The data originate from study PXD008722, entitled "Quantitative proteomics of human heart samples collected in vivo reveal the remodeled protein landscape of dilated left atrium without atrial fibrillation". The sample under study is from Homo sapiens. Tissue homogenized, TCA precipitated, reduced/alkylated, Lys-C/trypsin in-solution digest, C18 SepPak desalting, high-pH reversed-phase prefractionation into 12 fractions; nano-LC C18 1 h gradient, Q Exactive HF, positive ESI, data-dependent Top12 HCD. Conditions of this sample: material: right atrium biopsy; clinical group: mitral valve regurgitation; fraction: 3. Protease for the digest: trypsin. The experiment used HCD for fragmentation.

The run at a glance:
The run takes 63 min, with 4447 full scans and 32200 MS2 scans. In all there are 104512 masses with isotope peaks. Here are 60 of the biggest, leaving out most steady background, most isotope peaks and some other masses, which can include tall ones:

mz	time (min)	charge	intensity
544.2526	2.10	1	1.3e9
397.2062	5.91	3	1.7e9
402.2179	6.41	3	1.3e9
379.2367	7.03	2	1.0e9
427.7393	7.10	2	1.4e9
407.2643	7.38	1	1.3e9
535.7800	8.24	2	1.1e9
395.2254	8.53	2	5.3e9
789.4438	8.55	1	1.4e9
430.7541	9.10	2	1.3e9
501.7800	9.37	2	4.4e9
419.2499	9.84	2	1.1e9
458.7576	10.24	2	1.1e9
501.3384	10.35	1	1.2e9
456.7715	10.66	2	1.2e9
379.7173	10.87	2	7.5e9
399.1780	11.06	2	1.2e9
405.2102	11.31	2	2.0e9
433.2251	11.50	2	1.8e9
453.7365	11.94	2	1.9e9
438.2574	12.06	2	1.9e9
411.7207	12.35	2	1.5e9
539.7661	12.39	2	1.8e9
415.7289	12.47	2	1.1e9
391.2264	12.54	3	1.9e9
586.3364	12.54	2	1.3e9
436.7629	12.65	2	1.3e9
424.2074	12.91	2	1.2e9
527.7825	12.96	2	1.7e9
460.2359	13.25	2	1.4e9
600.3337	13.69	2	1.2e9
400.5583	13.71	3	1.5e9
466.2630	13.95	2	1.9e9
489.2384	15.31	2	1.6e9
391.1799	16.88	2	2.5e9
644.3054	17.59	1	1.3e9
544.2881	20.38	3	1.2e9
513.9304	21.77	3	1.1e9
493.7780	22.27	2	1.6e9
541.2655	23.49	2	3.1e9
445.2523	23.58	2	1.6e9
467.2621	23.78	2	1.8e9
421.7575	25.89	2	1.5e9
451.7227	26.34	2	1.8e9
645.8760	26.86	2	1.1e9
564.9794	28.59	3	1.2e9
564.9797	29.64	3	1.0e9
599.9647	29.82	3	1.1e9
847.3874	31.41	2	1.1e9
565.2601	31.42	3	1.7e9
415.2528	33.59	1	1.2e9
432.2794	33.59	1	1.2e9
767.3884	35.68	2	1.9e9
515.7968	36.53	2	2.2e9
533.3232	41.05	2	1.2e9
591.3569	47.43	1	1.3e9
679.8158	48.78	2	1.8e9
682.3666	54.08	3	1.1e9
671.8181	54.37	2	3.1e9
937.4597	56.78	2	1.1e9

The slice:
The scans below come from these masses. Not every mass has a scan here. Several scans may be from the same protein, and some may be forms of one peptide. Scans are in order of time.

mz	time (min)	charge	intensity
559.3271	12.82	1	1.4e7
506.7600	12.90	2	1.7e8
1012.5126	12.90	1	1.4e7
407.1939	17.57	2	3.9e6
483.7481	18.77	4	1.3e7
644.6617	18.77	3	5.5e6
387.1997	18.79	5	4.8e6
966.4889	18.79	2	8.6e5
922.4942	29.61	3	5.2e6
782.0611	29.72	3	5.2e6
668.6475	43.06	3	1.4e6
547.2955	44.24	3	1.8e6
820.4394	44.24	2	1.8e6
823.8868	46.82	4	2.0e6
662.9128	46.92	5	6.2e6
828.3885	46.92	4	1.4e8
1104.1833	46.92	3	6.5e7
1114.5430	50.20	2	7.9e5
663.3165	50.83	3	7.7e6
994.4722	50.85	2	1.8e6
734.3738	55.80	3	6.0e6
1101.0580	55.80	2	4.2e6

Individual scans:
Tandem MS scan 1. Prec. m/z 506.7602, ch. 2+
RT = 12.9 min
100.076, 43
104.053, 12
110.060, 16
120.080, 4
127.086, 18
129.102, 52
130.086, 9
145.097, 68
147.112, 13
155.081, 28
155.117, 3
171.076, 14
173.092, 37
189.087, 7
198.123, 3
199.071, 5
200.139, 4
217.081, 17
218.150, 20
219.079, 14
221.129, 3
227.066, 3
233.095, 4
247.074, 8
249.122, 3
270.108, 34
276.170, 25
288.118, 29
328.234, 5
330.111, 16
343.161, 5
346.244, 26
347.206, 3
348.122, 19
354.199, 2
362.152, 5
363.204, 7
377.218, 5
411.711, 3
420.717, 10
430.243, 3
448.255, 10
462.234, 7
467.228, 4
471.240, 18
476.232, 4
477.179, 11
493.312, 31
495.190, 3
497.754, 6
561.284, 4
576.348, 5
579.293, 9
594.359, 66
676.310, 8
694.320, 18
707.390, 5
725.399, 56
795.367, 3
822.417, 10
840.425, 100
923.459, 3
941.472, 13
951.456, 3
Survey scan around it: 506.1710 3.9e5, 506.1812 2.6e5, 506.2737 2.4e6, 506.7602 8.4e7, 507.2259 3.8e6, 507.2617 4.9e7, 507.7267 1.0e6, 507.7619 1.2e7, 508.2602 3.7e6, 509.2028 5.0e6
Peak annotations: immonium M = 104.053 | immonium F = 120.080 | y1-H2O = 129.102 | y1-NH3 = 130.086 | a2 = 145.097 | y1 = 147.112 | b2-H2O = 155.081 | b2 = 173.092 | int TD-CO = 189.087 | int TD-H2O = 199.071 | y2-H2O = 200.139 | int TD = 217.081 | y2 = 218.150 | int DM-CO = 219.079 | int TF-CO = 221.129 | int MT = 233.095 | int DM = 247.074 | int TF = 249.122 | b3-H2O = 270.108 | int FK = 276.170 | b3 = 288.118 | y3-H2O = 328.234 | int TDM-H2O = 330.111 | y3 = 346.244 | int FKA = 347.206 | int TDM = 348.122 | y6-H2O++ = 354.199 | y6++ = 363.204 | int TFK = 377.218 | y7-H2O++ = 411.711 | y7++ = 420.717 | int TFKA = 448.255 | y8-H2O++ = 462.234 | y8++ = 471.240 | y4 = 493.312 | int DMTF = 495.190 | precursor-H2O++ = 497.754 | y5-H2O = 576.348 | y5 = 594.359 | y6-H2O = 707.390 | y6 = 725.399 | b7 = 795.367 | y7-H2O = 822.417 | y7 = 840.425 | y8-H2O = 923.459 | y8 = 941.472
Proposed peptide: ATDMTFKAK, 99%
From: Myosin-6 (MYH6, P13533) (or a close relative)

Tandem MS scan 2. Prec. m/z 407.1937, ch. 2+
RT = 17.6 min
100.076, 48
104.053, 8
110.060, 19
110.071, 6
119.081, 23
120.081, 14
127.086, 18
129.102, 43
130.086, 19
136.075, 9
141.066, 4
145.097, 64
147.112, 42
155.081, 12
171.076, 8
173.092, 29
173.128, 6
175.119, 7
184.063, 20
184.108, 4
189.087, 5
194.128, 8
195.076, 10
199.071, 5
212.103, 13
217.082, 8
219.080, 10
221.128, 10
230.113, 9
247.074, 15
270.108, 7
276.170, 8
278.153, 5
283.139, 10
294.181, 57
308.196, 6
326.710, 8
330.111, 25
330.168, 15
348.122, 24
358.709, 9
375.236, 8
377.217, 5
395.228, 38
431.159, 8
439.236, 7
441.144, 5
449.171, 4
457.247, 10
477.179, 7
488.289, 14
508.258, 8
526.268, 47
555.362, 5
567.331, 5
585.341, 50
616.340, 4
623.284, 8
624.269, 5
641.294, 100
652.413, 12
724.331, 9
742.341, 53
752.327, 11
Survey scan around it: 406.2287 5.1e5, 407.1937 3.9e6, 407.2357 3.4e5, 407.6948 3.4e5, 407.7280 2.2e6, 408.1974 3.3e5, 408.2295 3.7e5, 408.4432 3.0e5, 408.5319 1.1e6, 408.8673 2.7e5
Compared with scan 1, the neutral mass is about 199.13 Da lighter. The peaks in common include that scan's b2 and y1. Shifted by that mass: that scan's y4 to 294.181 (y2 here), y5 to 395.228 (y3 here), y6 to 526.268 (y4 here), y7 to 641.294 (y5 here), y8 to 742.341 (y6 here).
Peak annotations: immonium M = 104.053 | immonium F = 120.081 | y1-H2O = 129.102 | y1-NH3 = 130.086 | a2 = 145.097 | y1 = 147.112 | b2-H2O = 155.081 | b2 = 173.092 | int TD-CO = 189.087 | int TD-H2O = 199.071 | int TD = 217.082 | int DM-CO = 219.080 | int DM = 247.074 | b3-H2O = 270.108 | y2-H2O = 276.170 | y2 = 294.181 | int TDM-H2O = 330.111 | int TDM = 348.122 | y3-H2O = 377.217 | y3 = 395.228 | int TDMT = 449.171 | y4-H2O = 508.258 | y4 = 526.268 | y5-H2O = 623.284 | y5-NH3 = 624.269 | y5 = 641.294 | y6-H2O = 724.331 | y6 = 742.341
Proposed peptide: ATDMTFK, 99%
From: Myosin-6 (MYH6, P13533) (or a close relative)

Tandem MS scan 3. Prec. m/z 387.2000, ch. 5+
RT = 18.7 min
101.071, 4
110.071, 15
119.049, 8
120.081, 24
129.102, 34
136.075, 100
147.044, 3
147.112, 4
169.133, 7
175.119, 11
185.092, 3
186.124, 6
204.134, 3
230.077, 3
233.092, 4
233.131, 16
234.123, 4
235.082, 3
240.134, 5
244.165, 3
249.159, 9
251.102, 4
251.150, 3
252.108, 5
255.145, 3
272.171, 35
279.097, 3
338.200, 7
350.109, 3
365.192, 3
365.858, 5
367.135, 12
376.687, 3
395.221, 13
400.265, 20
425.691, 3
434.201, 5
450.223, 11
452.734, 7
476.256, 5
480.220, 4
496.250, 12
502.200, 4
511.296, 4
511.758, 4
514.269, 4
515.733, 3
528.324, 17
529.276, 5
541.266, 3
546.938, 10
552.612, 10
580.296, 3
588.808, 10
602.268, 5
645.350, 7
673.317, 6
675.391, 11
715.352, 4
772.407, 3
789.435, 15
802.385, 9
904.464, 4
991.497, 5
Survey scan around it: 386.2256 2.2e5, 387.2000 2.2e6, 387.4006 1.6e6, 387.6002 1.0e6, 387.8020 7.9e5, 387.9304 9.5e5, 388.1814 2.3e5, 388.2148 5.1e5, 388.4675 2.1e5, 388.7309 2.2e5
Peak annotations: immonium Q = 101.071 | immonium H = 110.071 | immonium F = 120.081 | immonium Y = 136.075 | y1 = 175.119 | int GK = 186.124 | int DN = 230.077 | a2 = 249.159 | int YD-CO = 251.102 | int HL = 251.150 | int NH = 252.108 | y2-NH3 = 255.145 | y2 = 272.171 | int YD = 279.097 | y5++ = 338.200 | int NHL = 365.192 | int DNH = 367.135 | y6++ = 395.221 | y3 = 400.265 | y7++ = 452.734 | y12+++ = 476.256 | int DNHL = 480.220 | y8++ = 496.250 | y4-NH3 = 511.296 | y13+++ = 514.269 | y4 = 528.324 | y14+++ = 552.612 | y10-NH3++ = 580.296 | y10++ = 588.808 | y11++ = 645.350 | y5 = 675.391 | y6-NH3 = 772.407 | y6 = 789.435 | y7 = 904.464 | y8 = 991.497
Proposed peptide: LYDNHLGKSN[+0.9840]NFQKPR, 98%
From: Myosin-6 (MYH6, P13533)

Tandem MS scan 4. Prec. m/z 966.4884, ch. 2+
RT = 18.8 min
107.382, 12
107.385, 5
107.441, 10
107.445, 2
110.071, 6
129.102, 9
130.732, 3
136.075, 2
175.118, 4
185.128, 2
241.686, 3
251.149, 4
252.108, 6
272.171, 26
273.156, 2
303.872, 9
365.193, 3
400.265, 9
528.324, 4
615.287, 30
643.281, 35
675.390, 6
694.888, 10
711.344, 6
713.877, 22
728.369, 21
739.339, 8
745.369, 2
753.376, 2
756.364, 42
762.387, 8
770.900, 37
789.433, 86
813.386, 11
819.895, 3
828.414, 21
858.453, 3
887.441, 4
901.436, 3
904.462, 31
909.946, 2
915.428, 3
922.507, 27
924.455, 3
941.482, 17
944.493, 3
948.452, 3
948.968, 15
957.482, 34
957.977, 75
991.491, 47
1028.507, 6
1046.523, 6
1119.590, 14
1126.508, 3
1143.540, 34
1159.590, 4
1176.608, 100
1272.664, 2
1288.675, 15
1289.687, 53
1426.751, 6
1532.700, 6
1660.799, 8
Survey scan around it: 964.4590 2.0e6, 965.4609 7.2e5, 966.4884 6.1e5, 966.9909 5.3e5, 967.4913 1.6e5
The same neutral mass as scan 3, at another charge and at about the same time. The peaks in common include scan 3's y1, y2, y3, y4, y5, y6, y7 and y8.
Peak annotations: immonium H = 110.071 | immonium Y = 136.075 | y1 = 175.118 | int HL = 251.149 | int NH = 252.108 | y2 = 272.171 | int GKS = 273.156 | int NHL = 365.193 | y3 = 400.265 | y4 = 528.324 | a5 = 615.287 | b5 = 643.281 | y5 = 675.390 | y12++ = 713.877 | a6 = 728.369 | b6-NH3 = 739.339 | b6 = 756.364 | y13-NH3++ = 762.387 | y13++ = 770.900 | y6 = 789.433 | b7 = 813.386 | y14-NH3++ = 819.895 | y14++ = 828.414 | y7-NH3 = 887.441 | y15-NH3++ = 901.436 | y7 = 904.462 | y15++ = 909.946 | b8-NH3 = 924.455 | b8 = 941.482 | precursor-H2O++ = 957.482 | precursor-NH3++ = 957.977 | y8 = 991.491 | b9 = 1028.507 | y9 = 1119.590 | b10-NH3 = 1126.508 | b10 = 1143.540 | y10-NH3 = 1159.590 | y10 = 1176.608 | y11-NH3 = 1272.664 | y11 = 1289.687 | y12 = 1426.751 | b13 = 1532.700 | b14 = 1660.799
Proposed peptide: LYDNHLGKSN[+0.9840]NFQKPR, 99%
From: Myosin-6 (MYH6, P13533)

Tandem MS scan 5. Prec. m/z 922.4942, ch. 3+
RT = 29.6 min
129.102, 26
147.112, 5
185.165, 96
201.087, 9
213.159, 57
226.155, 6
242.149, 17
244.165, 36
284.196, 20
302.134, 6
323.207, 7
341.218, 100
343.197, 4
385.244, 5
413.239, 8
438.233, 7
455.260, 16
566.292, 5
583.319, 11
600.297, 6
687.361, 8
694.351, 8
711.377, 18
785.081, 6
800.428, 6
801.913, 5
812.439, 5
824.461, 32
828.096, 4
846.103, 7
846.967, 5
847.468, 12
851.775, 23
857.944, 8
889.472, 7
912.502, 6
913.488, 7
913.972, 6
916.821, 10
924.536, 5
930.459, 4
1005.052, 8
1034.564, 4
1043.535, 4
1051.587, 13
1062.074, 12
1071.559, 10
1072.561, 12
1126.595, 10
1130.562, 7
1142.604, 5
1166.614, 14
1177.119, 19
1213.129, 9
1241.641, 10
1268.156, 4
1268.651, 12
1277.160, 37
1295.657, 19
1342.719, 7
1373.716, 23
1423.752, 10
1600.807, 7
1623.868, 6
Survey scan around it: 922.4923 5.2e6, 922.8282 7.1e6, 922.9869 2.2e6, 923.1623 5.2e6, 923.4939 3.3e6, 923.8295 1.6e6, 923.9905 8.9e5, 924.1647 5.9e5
Peak annotations: y1-H2O = 129.102 | y1 = 147.112 | a2 = 185.165 | int AE = 201.087 | b2 = 213.159 | y2-H2O = 226.155 | int LQ = 242.149 | y2 = 244.165 | b3 = 284.196 | int AET = 302.134 | y3-H2O = 323.207 | y3 = 341.218 | a4 = 385.244 | b4 = 413.239 | y4-NH3 = 438.233 | y4 = 455.260 | y5-NH3 = 566.292 | y5 = 583.319 | y6-NH3 = 694.351 | y6 = 711.377 | b15++ = 800.428 | y14++ = 812.439 | y7 = 824.461 | y22+++ = 828.096 | y23+++ = 851.775 | b16++ = 857.944 | y24+++ = 889.472 | y16++ = 912.502 | precursor-NH3+++ = 916.821 | y18++ = 1005.052 | y9-NH3 = 1034.564 | b10 = 1043.535 | y9 = 1051.587 | y19++ = 1062.074 | y20++ = 1126.595 | b11 = 1142.604 | y10 = 1166.614 | y21++ = 1177.119 | b22++ = 1213.129 | y22++ = 1241.641 | y23-H2O++ = 1268.156 | y23-NH3++ = 1268.651 | y23++ = 1277.160 | y11 = 1295.657 | b13 = 1342.719 | y12 = 1423.752 | y14 = 1623.868
Proposed peptide: VIAETENGKTVTVKEDQVLQQNPPK, 99%
From: Myosin-6 (MYH6, P13533)

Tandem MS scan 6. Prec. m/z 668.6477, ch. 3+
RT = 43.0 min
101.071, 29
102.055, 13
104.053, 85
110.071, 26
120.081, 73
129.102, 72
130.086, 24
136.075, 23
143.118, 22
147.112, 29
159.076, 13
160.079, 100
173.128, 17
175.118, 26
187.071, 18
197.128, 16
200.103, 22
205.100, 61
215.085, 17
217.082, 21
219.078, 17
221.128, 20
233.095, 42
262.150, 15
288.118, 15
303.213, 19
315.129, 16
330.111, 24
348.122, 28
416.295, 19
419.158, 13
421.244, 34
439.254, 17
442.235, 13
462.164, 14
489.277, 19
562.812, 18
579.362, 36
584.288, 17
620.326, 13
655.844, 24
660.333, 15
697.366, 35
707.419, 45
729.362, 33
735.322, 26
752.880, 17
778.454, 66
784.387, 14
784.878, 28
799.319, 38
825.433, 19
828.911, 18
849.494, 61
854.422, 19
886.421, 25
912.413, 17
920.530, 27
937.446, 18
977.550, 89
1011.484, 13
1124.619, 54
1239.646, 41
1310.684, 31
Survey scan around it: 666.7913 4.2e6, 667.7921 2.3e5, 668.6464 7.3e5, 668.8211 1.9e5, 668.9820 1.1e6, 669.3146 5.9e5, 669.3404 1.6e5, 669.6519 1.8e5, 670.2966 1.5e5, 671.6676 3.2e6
Peak annotations: immonium Q = 101.071 | immonium M = 104.053 | immonium F = 120.081 | y1-H2O = 129.102 | y1-NH3 = 130.086 | immonium Y = 136.075 | y1 = 147.112 | int DA-CO = 159.076 | int DA = 187.071 | int AQ = 200.103 | a2 = 205.100 | b2-H2O = 215.085 | int TD = 217.082 | int M[+15.9949]A = 219.078 | b2 = 233.095 | int TDA = 288.118 | y2 = 303.213 | int DAQ = 315.129 | b3-H2O = 330.111 | b3 = 348.122 | y3 = 416.295 | b4 = 419.158 | int DAQM[+15.9949] = 462.164 | y9++ = 489.277 | y10++ = 562.812 | y4 = 579.362 | y11++ = 620.326 | y12++ = 655.844 | y13-CH4SO++ = 697.366 | y5 = 707.419 | y13++ = 729.362 | y6 = 778.454 | y14-H2O++ = 784.387 | y14-NH3++ = 784.878 | y15++ = 828.911 | y7 = 849.494 | y16-CH4SO++ = 854.422 | y16++ = 886.421 | y8 = 920.530 | y9 = 977.550 | y10 = 1124.619 | y11 = 1239.646 | y12 = 1310.684
Proposed peptide: MTDAQM[+15.9949]ADFGAAAQYLRK, 99%
From: Myosin-6 (MYH6, P13533)

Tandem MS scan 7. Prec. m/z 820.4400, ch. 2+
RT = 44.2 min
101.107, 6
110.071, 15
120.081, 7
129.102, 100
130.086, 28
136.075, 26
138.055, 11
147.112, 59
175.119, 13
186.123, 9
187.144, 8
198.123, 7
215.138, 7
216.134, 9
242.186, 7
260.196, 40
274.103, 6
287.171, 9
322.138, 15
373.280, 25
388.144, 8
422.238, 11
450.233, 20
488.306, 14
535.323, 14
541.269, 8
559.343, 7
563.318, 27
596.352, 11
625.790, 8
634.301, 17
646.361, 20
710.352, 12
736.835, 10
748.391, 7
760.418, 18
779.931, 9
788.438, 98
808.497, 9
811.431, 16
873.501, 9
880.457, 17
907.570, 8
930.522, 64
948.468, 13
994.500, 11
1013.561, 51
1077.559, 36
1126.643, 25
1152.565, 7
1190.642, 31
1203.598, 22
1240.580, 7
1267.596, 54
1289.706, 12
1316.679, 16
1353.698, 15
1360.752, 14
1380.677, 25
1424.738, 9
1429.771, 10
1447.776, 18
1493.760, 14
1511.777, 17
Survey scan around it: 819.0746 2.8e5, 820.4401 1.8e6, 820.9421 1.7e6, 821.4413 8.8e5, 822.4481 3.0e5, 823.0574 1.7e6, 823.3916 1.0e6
Peak annotations: a1 = 101.107 | y1-H2O = 129.102 | y1-NH3 = 130.086 | immonium Y = 136.075 | y1 = 147.112 | b2-H2O = 198.123 | b2 = 216.134 | y2-H2O = 242.186 | y2 = 260.196 | int SAD = 274.103 | b3 = 287.171 | int SAY = 322.138 | y3 = 373.280 | int NSAD = 388.144 | a4 = 422.238 | b4 = 450.233 | y4 = 488.306 | a5 = 535.323 | b10++ = 541.269 | y5 = 559.343 | b5 = 563.318 | b12-NH3++ = 625.790 | b12++ = 634.301 | b6 = 710.352 | y7 = 760.418 | precursor-CH4SO++ = 788.438 | precursor-H2O++ = 811.431 | y8 = 873.501 | b8 = 880.457 | y9 = 930.522 | b9 = 994.500 | y10-CH4SO = 1013.561 | y10 = 1077.559 | y11-CH4SO = 1126.643 | b11 = 1152.565 | y11 = 1190.642 | b12-CH4SO = 1203.598 | b12 = 1267.596 | y12-CH4SO = 1289.706 | b13-CH4SO = 1316.679 | y12 = 1353.698 | y13-CH4SO = 1360.752 | b13 = 1380.677 | y13 = 1424.738 | b14-CH4SO = 1429.771 | y14-CH4SO = 1447.776 | b14 = 1493.760 | y14 = 1511.777
Proposed peptide: KSAYLM[+15.9949]GLNSADLLK, 99%
From: Myosin-6 (MYH6, P13533) (or a close relative)

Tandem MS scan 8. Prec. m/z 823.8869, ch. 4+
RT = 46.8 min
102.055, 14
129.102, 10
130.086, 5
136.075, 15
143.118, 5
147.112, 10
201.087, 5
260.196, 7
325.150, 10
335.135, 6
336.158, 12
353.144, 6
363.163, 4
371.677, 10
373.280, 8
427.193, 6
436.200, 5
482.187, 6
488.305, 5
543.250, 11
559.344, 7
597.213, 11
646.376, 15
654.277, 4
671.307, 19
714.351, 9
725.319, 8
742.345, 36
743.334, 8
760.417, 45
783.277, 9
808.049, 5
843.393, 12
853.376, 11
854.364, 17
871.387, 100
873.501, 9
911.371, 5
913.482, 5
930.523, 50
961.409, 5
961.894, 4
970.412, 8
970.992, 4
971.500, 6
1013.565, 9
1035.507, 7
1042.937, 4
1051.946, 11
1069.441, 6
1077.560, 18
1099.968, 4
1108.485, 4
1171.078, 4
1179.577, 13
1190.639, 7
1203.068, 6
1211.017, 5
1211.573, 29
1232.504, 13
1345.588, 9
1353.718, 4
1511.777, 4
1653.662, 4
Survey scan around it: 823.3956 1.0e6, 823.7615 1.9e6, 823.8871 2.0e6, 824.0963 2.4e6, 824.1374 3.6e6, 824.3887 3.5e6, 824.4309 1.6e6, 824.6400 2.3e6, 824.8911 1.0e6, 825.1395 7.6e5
Compared with scan 7, this peptide measures about 1652.65 Da heavier. The peaks in common include scan 7's y4, y5, y7, y8, y9, y10, y11 and y14.
Peak annotations: immonium E = 102.055 | y1-H2O = 129.102 | y1-NH3 = 130.086 | immonium Y = 136.075 | y1 = 147.112 | int AE = 201.087 | y2 = 260.196 | b5++ = 336.158 | int PD[-18.0106]GT = 353.144 | b6-NH3++ = 363.163 | b6++ = 371.677 | y3 = 373.280 | b7-H2O++ = 427.193 | b7++ = 436.200 | int PD[-18.0106]GTE = 482.187 | y4 = 488.305 | b4 = 543.250 | y5 = 559.344 | int PD[-18.0106]GTED = 597.213 | y6 = 646.376 | b5-NH3 = 654.277 | b5 = 671.307 | a6 = 714.351 | b6-NH3 = 725.319 | b6 = 742.345 | y7 = 760.417 | y23+++ = 808.049 | a7 = 843.393 | b7-H2O = 853.376 | b7-NH3 = 854.364 | b7 = 871.387 | y8 = 873.501 | y9 = 930.523 | b18-H2O++ = 961.409 | b18-NH3++ = 961.894 | b18++ = 970.412 | y18++ = 970.992 | y18++ iso1 = 971.500 | y10-CH4SO = 1013.565 | y19++ = 1035.507 | b19-H2O++ = 1042.937 | b19++ = 1051.946 | y10 = 1077.560 | b20-NH3++ = 1099.968 | b20++ = 1108.485 | y23-CH4SO++ = 1179.577 | y11 = 1190.639 | y23-NH3++ = 1203.068 | y23++ = 1211.573 | y14 = 1511.777 | b15 = 1653.662
Proposed peptide: QREEQAEPD[-18.0106]GTEDADKSAYLM[+15.9949]GLNSADLLK, 55%; or QREEQAEPDGT[-18.0106]EDADKSAYLM[+15.9949]GLNSADLLK, 25%
From: Myosin-6 (MYH6, P13533), if the peptide is right

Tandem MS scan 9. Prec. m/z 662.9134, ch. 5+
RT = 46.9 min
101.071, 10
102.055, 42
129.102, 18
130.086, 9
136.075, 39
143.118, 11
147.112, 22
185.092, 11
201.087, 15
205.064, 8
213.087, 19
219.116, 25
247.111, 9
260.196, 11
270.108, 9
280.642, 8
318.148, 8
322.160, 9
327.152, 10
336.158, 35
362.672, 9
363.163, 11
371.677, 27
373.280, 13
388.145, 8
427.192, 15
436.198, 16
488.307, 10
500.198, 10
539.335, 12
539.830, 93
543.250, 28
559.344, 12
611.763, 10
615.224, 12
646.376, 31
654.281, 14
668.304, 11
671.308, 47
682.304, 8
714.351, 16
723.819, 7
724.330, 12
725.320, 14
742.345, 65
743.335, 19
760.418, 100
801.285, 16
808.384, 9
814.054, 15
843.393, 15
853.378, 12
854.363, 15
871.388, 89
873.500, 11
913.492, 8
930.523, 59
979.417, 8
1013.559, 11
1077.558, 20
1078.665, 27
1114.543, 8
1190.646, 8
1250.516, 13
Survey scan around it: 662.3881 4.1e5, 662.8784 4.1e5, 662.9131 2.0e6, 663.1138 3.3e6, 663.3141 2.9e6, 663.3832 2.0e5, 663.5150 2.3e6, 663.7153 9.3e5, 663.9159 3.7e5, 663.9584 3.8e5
Against scan 7, the neutral mass is about 1670.67 Da heavier. The peaks in common include that scan's y3, y4, y5, y7, y8, y9, y10 and y11.
Peak annotations: a1 = 101.071 | immonium E = 102.055 | y1-H2O = 129.102 | y1-NH3 = 130.086 | immonium Y = 136.075 | y1 = 147.112 | int PD-CO = 185.092 | int AE = 201.087 | int M[+15.9949]G = 205.064 | int PD = 213.087 | y2 = 260.196 | int PDG = 270.108 | int LM[+15.9949]G = 318.148 | b5-H2O++ = 327.152 | b5++ = 336.158 | b6-H2O++ = 362.672 | b6-NH3++ = 363.163 | b6++ = 371.677 | y3 = 373.280 | int NSAD = 388.145 | b7-H2O++ = 427.192 | b7++ = 436.198 | y4 = 488.307 | int PDGTE = 500.198 | b4 = 543.250 | y5 = 559.344 | int PDGTED = 615.224 | y6 = 646.376 | b5-NH3 = 654.281 | b5 = 671.308 | a6 = 714.351 | b6-H2O = 724.330 | b6-NH3 = 725.320 | b6 = 742.345 | y7 = 760.418 | y23+++ = 814.054 | a7 = 843.393 | b7-H2O = 853.378 | b7-NH3 = 854.363 | b7 = 871.388 | y8 = 873.500 | y9-NH3 = 913.492 | y9 = 930.523 | b18++ = 979.417 | y10-CH4SO = 1013.559 | y10 = 1077.558 | y21++ = 1114.543 | y11 = 1190.646
Proposed peptide: QREEQAEPDGTEDADKSAYLM[+15.9949]GLNSADLLK, 99%
From: Myosin-6 (MYH6, P13533)

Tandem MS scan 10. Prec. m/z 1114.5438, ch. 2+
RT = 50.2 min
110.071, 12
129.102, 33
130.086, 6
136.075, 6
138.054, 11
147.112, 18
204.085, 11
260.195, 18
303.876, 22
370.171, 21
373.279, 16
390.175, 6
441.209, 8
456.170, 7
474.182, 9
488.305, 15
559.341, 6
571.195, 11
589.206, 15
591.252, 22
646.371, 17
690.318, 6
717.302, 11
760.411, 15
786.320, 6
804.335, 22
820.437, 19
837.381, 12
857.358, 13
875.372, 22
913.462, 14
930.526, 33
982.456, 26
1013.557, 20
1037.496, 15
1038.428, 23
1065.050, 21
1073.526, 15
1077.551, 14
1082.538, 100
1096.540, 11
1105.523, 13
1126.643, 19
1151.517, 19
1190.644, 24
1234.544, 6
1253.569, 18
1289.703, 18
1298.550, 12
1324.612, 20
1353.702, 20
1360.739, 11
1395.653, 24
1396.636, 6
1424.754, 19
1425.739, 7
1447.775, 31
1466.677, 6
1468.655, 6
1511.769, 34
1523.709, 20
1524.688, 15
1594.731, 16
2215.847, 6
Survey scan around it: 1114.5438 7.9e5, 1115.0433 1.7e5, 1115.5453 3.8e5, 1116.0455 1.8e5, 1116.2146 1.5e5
Compared with scan 7, this peptide measures about 588.21 Da heavier. Recurring here: scan 7's y5, y7, y9, y10, y11, y12, y13 and y14. Moved by the same mass: scan 7's b2 to 804.335 (b8 here), b3 to 875.372 (b9 here), b4 to 1038.428 (b10 here), b5 to 1151.517 (b11 here), b6 to 1298.550 (b12 here).
Peak annotations: y1-H2O = 129.102 | y1-NH3 = 130.086 | immonium Y = 136.075 | y1 = 147.112 | y2 = 260.195 | y3 = 373.279 | b5-H2O = 456.170 | b5 = 474.182 | y4 = 488.305 | y5 = 559.341 | b6-H2O = 571.195 | b6 = 589.206 | y6 = 646.371 | b7 = 717.302 | y7 = 760.411 | b8-H2O = 786.320 | b8 = 804.335 | y15++ = 820.437 | b9-H2O = 857.358 | b9 = 875.372 | y17++ = 913.462 | y9 = 930.526 | y10-CH4SO = 1013.557 | b10 = 1038.428 | y10 = 1077.551 | precursor-CH4SO++ = 1082.538 | precursor-H2O++ = 1105.523 | y11-CH4SO = 1126.643 | b11 = 1151.517 | y11 = 1190.644 | b12-CH4SO = 1234.544 | y12-CH4SO = 1289.703 | b12 = 1298.550 | y12 = 1353.702 | y13-CH4SO = 1360.739 | y13 = 1424.754 | y14-CH4SO = 1447.775 | b14 = 1468.655 | y14 = 1511.769
Proposed peptide: GTEDADKSAYLM[+15.9949]GLNSADLLK, 99%
From: Myosin-6 (MYH6, P13533)

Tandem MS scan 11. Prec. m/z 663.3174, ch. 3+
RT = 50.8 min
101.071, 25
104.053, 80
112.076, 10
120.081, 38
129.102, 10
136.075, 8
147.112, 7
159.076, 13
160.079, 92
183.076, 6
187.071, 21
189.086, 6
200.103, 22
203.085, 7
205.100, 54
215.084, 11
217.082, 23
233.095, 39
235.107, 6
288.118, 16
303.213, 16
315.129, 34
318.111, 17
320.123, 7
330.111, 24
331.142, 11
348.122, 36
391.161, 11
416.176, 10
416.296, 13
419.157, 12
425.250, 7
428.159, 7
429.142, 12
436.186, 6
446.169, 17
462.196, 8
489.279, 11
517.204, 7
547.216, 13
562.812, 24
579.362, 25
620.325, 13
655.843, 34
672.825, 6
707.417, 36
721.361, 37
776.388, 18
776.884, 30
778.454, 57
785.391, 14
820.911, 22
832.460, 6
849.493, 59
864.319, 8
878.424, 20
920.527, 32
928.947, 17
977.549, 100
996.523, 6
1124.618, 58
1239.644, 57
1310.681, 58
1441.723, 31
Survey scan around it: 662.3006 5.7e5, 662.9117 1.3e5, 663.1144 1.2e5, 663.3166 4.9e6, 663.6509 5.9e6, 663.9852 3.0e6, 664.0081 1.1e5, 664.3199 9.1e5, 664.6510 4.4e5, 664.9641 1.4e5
Against scan 6, this peptide measures about 15.99 Da lighter. Recurring here: scan 6's y9, y9++, y10, y10++, y11, y11++, y12 and y12++. Moved by the same mass, divided by the ion's charge: scan 6's y13++ to 721.361, y15++ to 820.911, y16++ to 878.424.
Peak annotations: immonium Q = 101.071 | immonium M = 104.053 | immonium F = 120.081 | y1-H2O = 129.102 | immonium Y = 136.075 | y1 = 147.112 | int DA-CO = 159.076 | int DA = 187.071 | int TD-CO = 189.086 | int AQ = 200.103 | int MA = 203.085 | a2 = 205.100 | b2-H2O = 215.084 | int TD = 217.082 | b2 = 233.095 | int TDA = 288.118 | y2 = 303.213 | int DAQ = 315.129 | int MAD = 318.111 | a3 = 320.123 | b3-H2O = 330.111 | int AQM = 331.142 | b3 = 348.122 | a4 = 391.161 | int TDAQ = 416.176 | y3 = 416.296 | b4 = 419.157 | y7++ = 425.250 | int DAQM = 446.169 | y9++ = 489.279 | b5 = 547.216 | y10++ = 562.812 | y4 = 579.362 | y11++ = 620.325 | y12++ = 655.843 | y5 = 707.417 | y13++ = 721.361 | y14-H2O++ = 776.388 | y14-NH3++ = 776.884 | y6 = 778.454 | y14++ = 785.391 | y15++ = 820.911 | y7-NH3 = 832.460 | y7 = 849.493 | b8 = 864.319 | y16++ = 878.424 | y8 = 920.527 | y17++ = 928.947 | y9 = 977.549 | y10 = 1124.618 | y11 = 1239.644 | y12 = 1310.681 | y13 = 1441.723
Proposed peptide: MTDAQMADFGAAAQYLRK, 99%
From: Myosin-6 (MYH6, P13533)

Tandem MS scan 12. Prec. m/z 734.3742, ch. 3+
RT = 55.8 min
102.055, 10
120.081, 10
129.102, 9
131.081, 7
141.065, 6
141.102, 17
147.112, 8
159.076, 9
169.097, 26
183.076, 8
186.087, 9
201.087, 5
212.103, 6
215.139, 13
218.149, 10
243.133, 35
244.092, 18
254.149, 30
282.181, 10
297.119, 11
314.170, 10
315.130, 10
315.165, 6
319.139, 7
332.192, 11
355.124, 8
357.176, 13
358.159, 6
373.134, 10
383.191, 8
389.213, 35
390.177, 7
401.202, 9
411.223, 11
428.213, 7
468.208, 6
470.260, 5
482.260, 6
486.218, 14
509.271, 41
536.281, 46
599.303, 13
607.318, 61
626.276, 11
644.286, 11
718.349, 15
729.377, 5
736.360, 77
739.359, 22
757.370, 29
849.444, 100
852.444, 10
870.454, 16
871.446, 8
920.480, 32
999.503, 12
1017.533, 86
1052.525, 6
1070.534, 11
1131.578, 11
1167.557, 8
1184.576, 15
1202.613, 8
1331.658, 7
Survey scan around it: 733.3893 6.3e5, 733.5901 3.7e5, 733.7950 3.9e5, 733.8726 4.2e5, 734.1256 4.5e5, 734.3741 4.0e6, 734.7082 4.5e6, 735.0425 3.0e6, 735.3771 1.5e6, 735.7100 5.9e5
Peak annotations: immonium E = 102.055 | immonium F = 120.081 | y1-H2O = 129.102 | a2 = 131.081 | b2-H2O = 141.065 | int PA-CO = 141.102 | y1 = 147.112 | b2 = 159.076 | int PA = 169.097 | int AN = 186.087 | int Q[+0.9840]A = 201.087 | int NP = 212.103 | int TL = 215.139 | y2 = 218.149 | int LE = 243.133 | int DQ = 244.092 | b3-H2O = 254.149 | int PAL = 282.181 | int IQ[+0.9840]A = 314.170 | int Q[+0.9840]AN = 315.130 | y3-NH3 = 315.165 | int FGN = 319.139 | y3 = 332.192 | int EDQ-H2O = 355.124 | int DQI = 357.176 | int LED = 358.159 | int EDQ = 373.134 | b4-H2O = 383.191 | y4 = 389.213 | int AFGN = 390.177 | b4 = 401.202 | int PALE = 411.223 | int IQ[+0.9840]AN = 428.213 | int DQII = 470.260 | int PALEA = 482.260 | int LEDQ = 486.218 | y10++ = 509.271 | y5 = 536.281 | y6 = 607.318 | b6-H2O = 626.276 | b6 = 644.286 | y7-H2O = 718.349 | a7 = 729.377 | y7 = 736.360 | b7-H2O = 739.359 | b7 = 757.370 | y8 = 849.444 | b8-H2O = 852.444 | b8 = 870.454 | y9 = 920.480 | b9 = 999.503 | y10 = 1017.533 | b10-H2O = 1052.525 | b10 = 1070.534 | y11 = 1131.578 | b11-NH3 = 1167.557 | b11 = 1184.576 | y12 = 1202.613 | y13 = 1331.658
Proposed peptide: GTLEDQIIQ[+0.9840]ANPALEAFGNAK, 99%
From: Myosin-6 (MYH6, P13533) (or a close relative)

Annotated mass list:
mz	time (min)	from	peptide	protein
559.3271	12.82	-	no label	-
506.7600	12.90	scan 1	ATDMTFKAK	MYH6 (or a close relative)
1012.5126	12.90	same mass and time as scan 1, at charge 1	ATDMTFKAK	MYH6 (or a close relative)
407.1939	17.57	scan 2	ATDMTFK	MYH6 (or a close relative)
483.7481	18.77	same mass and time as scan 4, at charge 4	LYDNHLGKSN[+0.9840]NFQKPR	MYH6
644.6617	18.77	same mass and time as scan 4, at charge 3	LYDNHLGKSN[+0.9840]NFQKPR	MYH6
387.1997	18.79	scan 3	LYDNHLGKSN[+0.9840]NFQKPR	MYH6
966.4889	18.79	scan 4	LYDNHLGKSN[+0.9840]NFQKPR	MYH6
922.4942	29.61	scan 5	VIAETENGKTVTVKEDQVLQQNPPK	MYH6
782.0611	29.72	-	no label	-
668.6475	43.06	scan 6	MTDAQM[+15.9949]ADFGAAAQYLRK	MYH6
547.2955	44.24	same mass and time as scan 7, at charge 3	KSAYLM[+15.9949]GLNSADLLK	MYH6 (or a close relative)
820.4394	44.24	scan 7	KSAYLM[+15.9949]GLNSADLLK	MYH6 (or a close relative)
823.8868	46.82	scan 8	QREEQAEPD[-18.0106]GTEDADKSAYLM[+15.9949]GLNSADLLK (uncertain)	MYH6, if the peptide is right
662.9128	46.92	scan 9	QREEQAEPDGTEDADKSAYLM[+15.9949]GLNSADLLK	MYH6
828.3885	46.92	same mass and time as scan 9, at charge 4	QREEQAEPDGTEDADKSAYLM[+15.9949]GLNSADLLK	MYH6
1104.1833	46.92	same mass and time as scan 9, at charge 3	QREEQAEPDGTEDADKSAYLM[+15.9949]GLNSADLLK	MYH6
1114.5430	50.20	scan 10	GTEDADKSAYLM[+15.9949]GLNSADLLK	MYH6
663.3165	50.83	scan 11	MTDAQMADFGAAAQYLRK	MYH6
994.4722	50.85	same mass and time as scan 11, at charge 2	MTDAQMADFGAAAQYLRK	MYH6
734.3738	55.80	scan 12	GTLEDQIIQ[+0.9840]ANPALEAFGNAK	MYH6 (or a close relative)
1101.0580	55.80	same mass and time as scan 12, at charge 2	GTLEDQIIQ[+0.9840]ANPALEAFGNAK	MYH6 (or a close relative)

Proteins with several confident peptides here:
- Scans 1, 2, 3, 4, 5, 6, 7, 9, 10, 11 and 12: 9 peptides of Myosin-6 (MYH6, P13533). These scans cover residues 1-18, 59-83, 215-235, 369-398 and 544-568 of its 1939 residues. 4 of the peptides could also come from a close relative. Scan 8 may belong here too.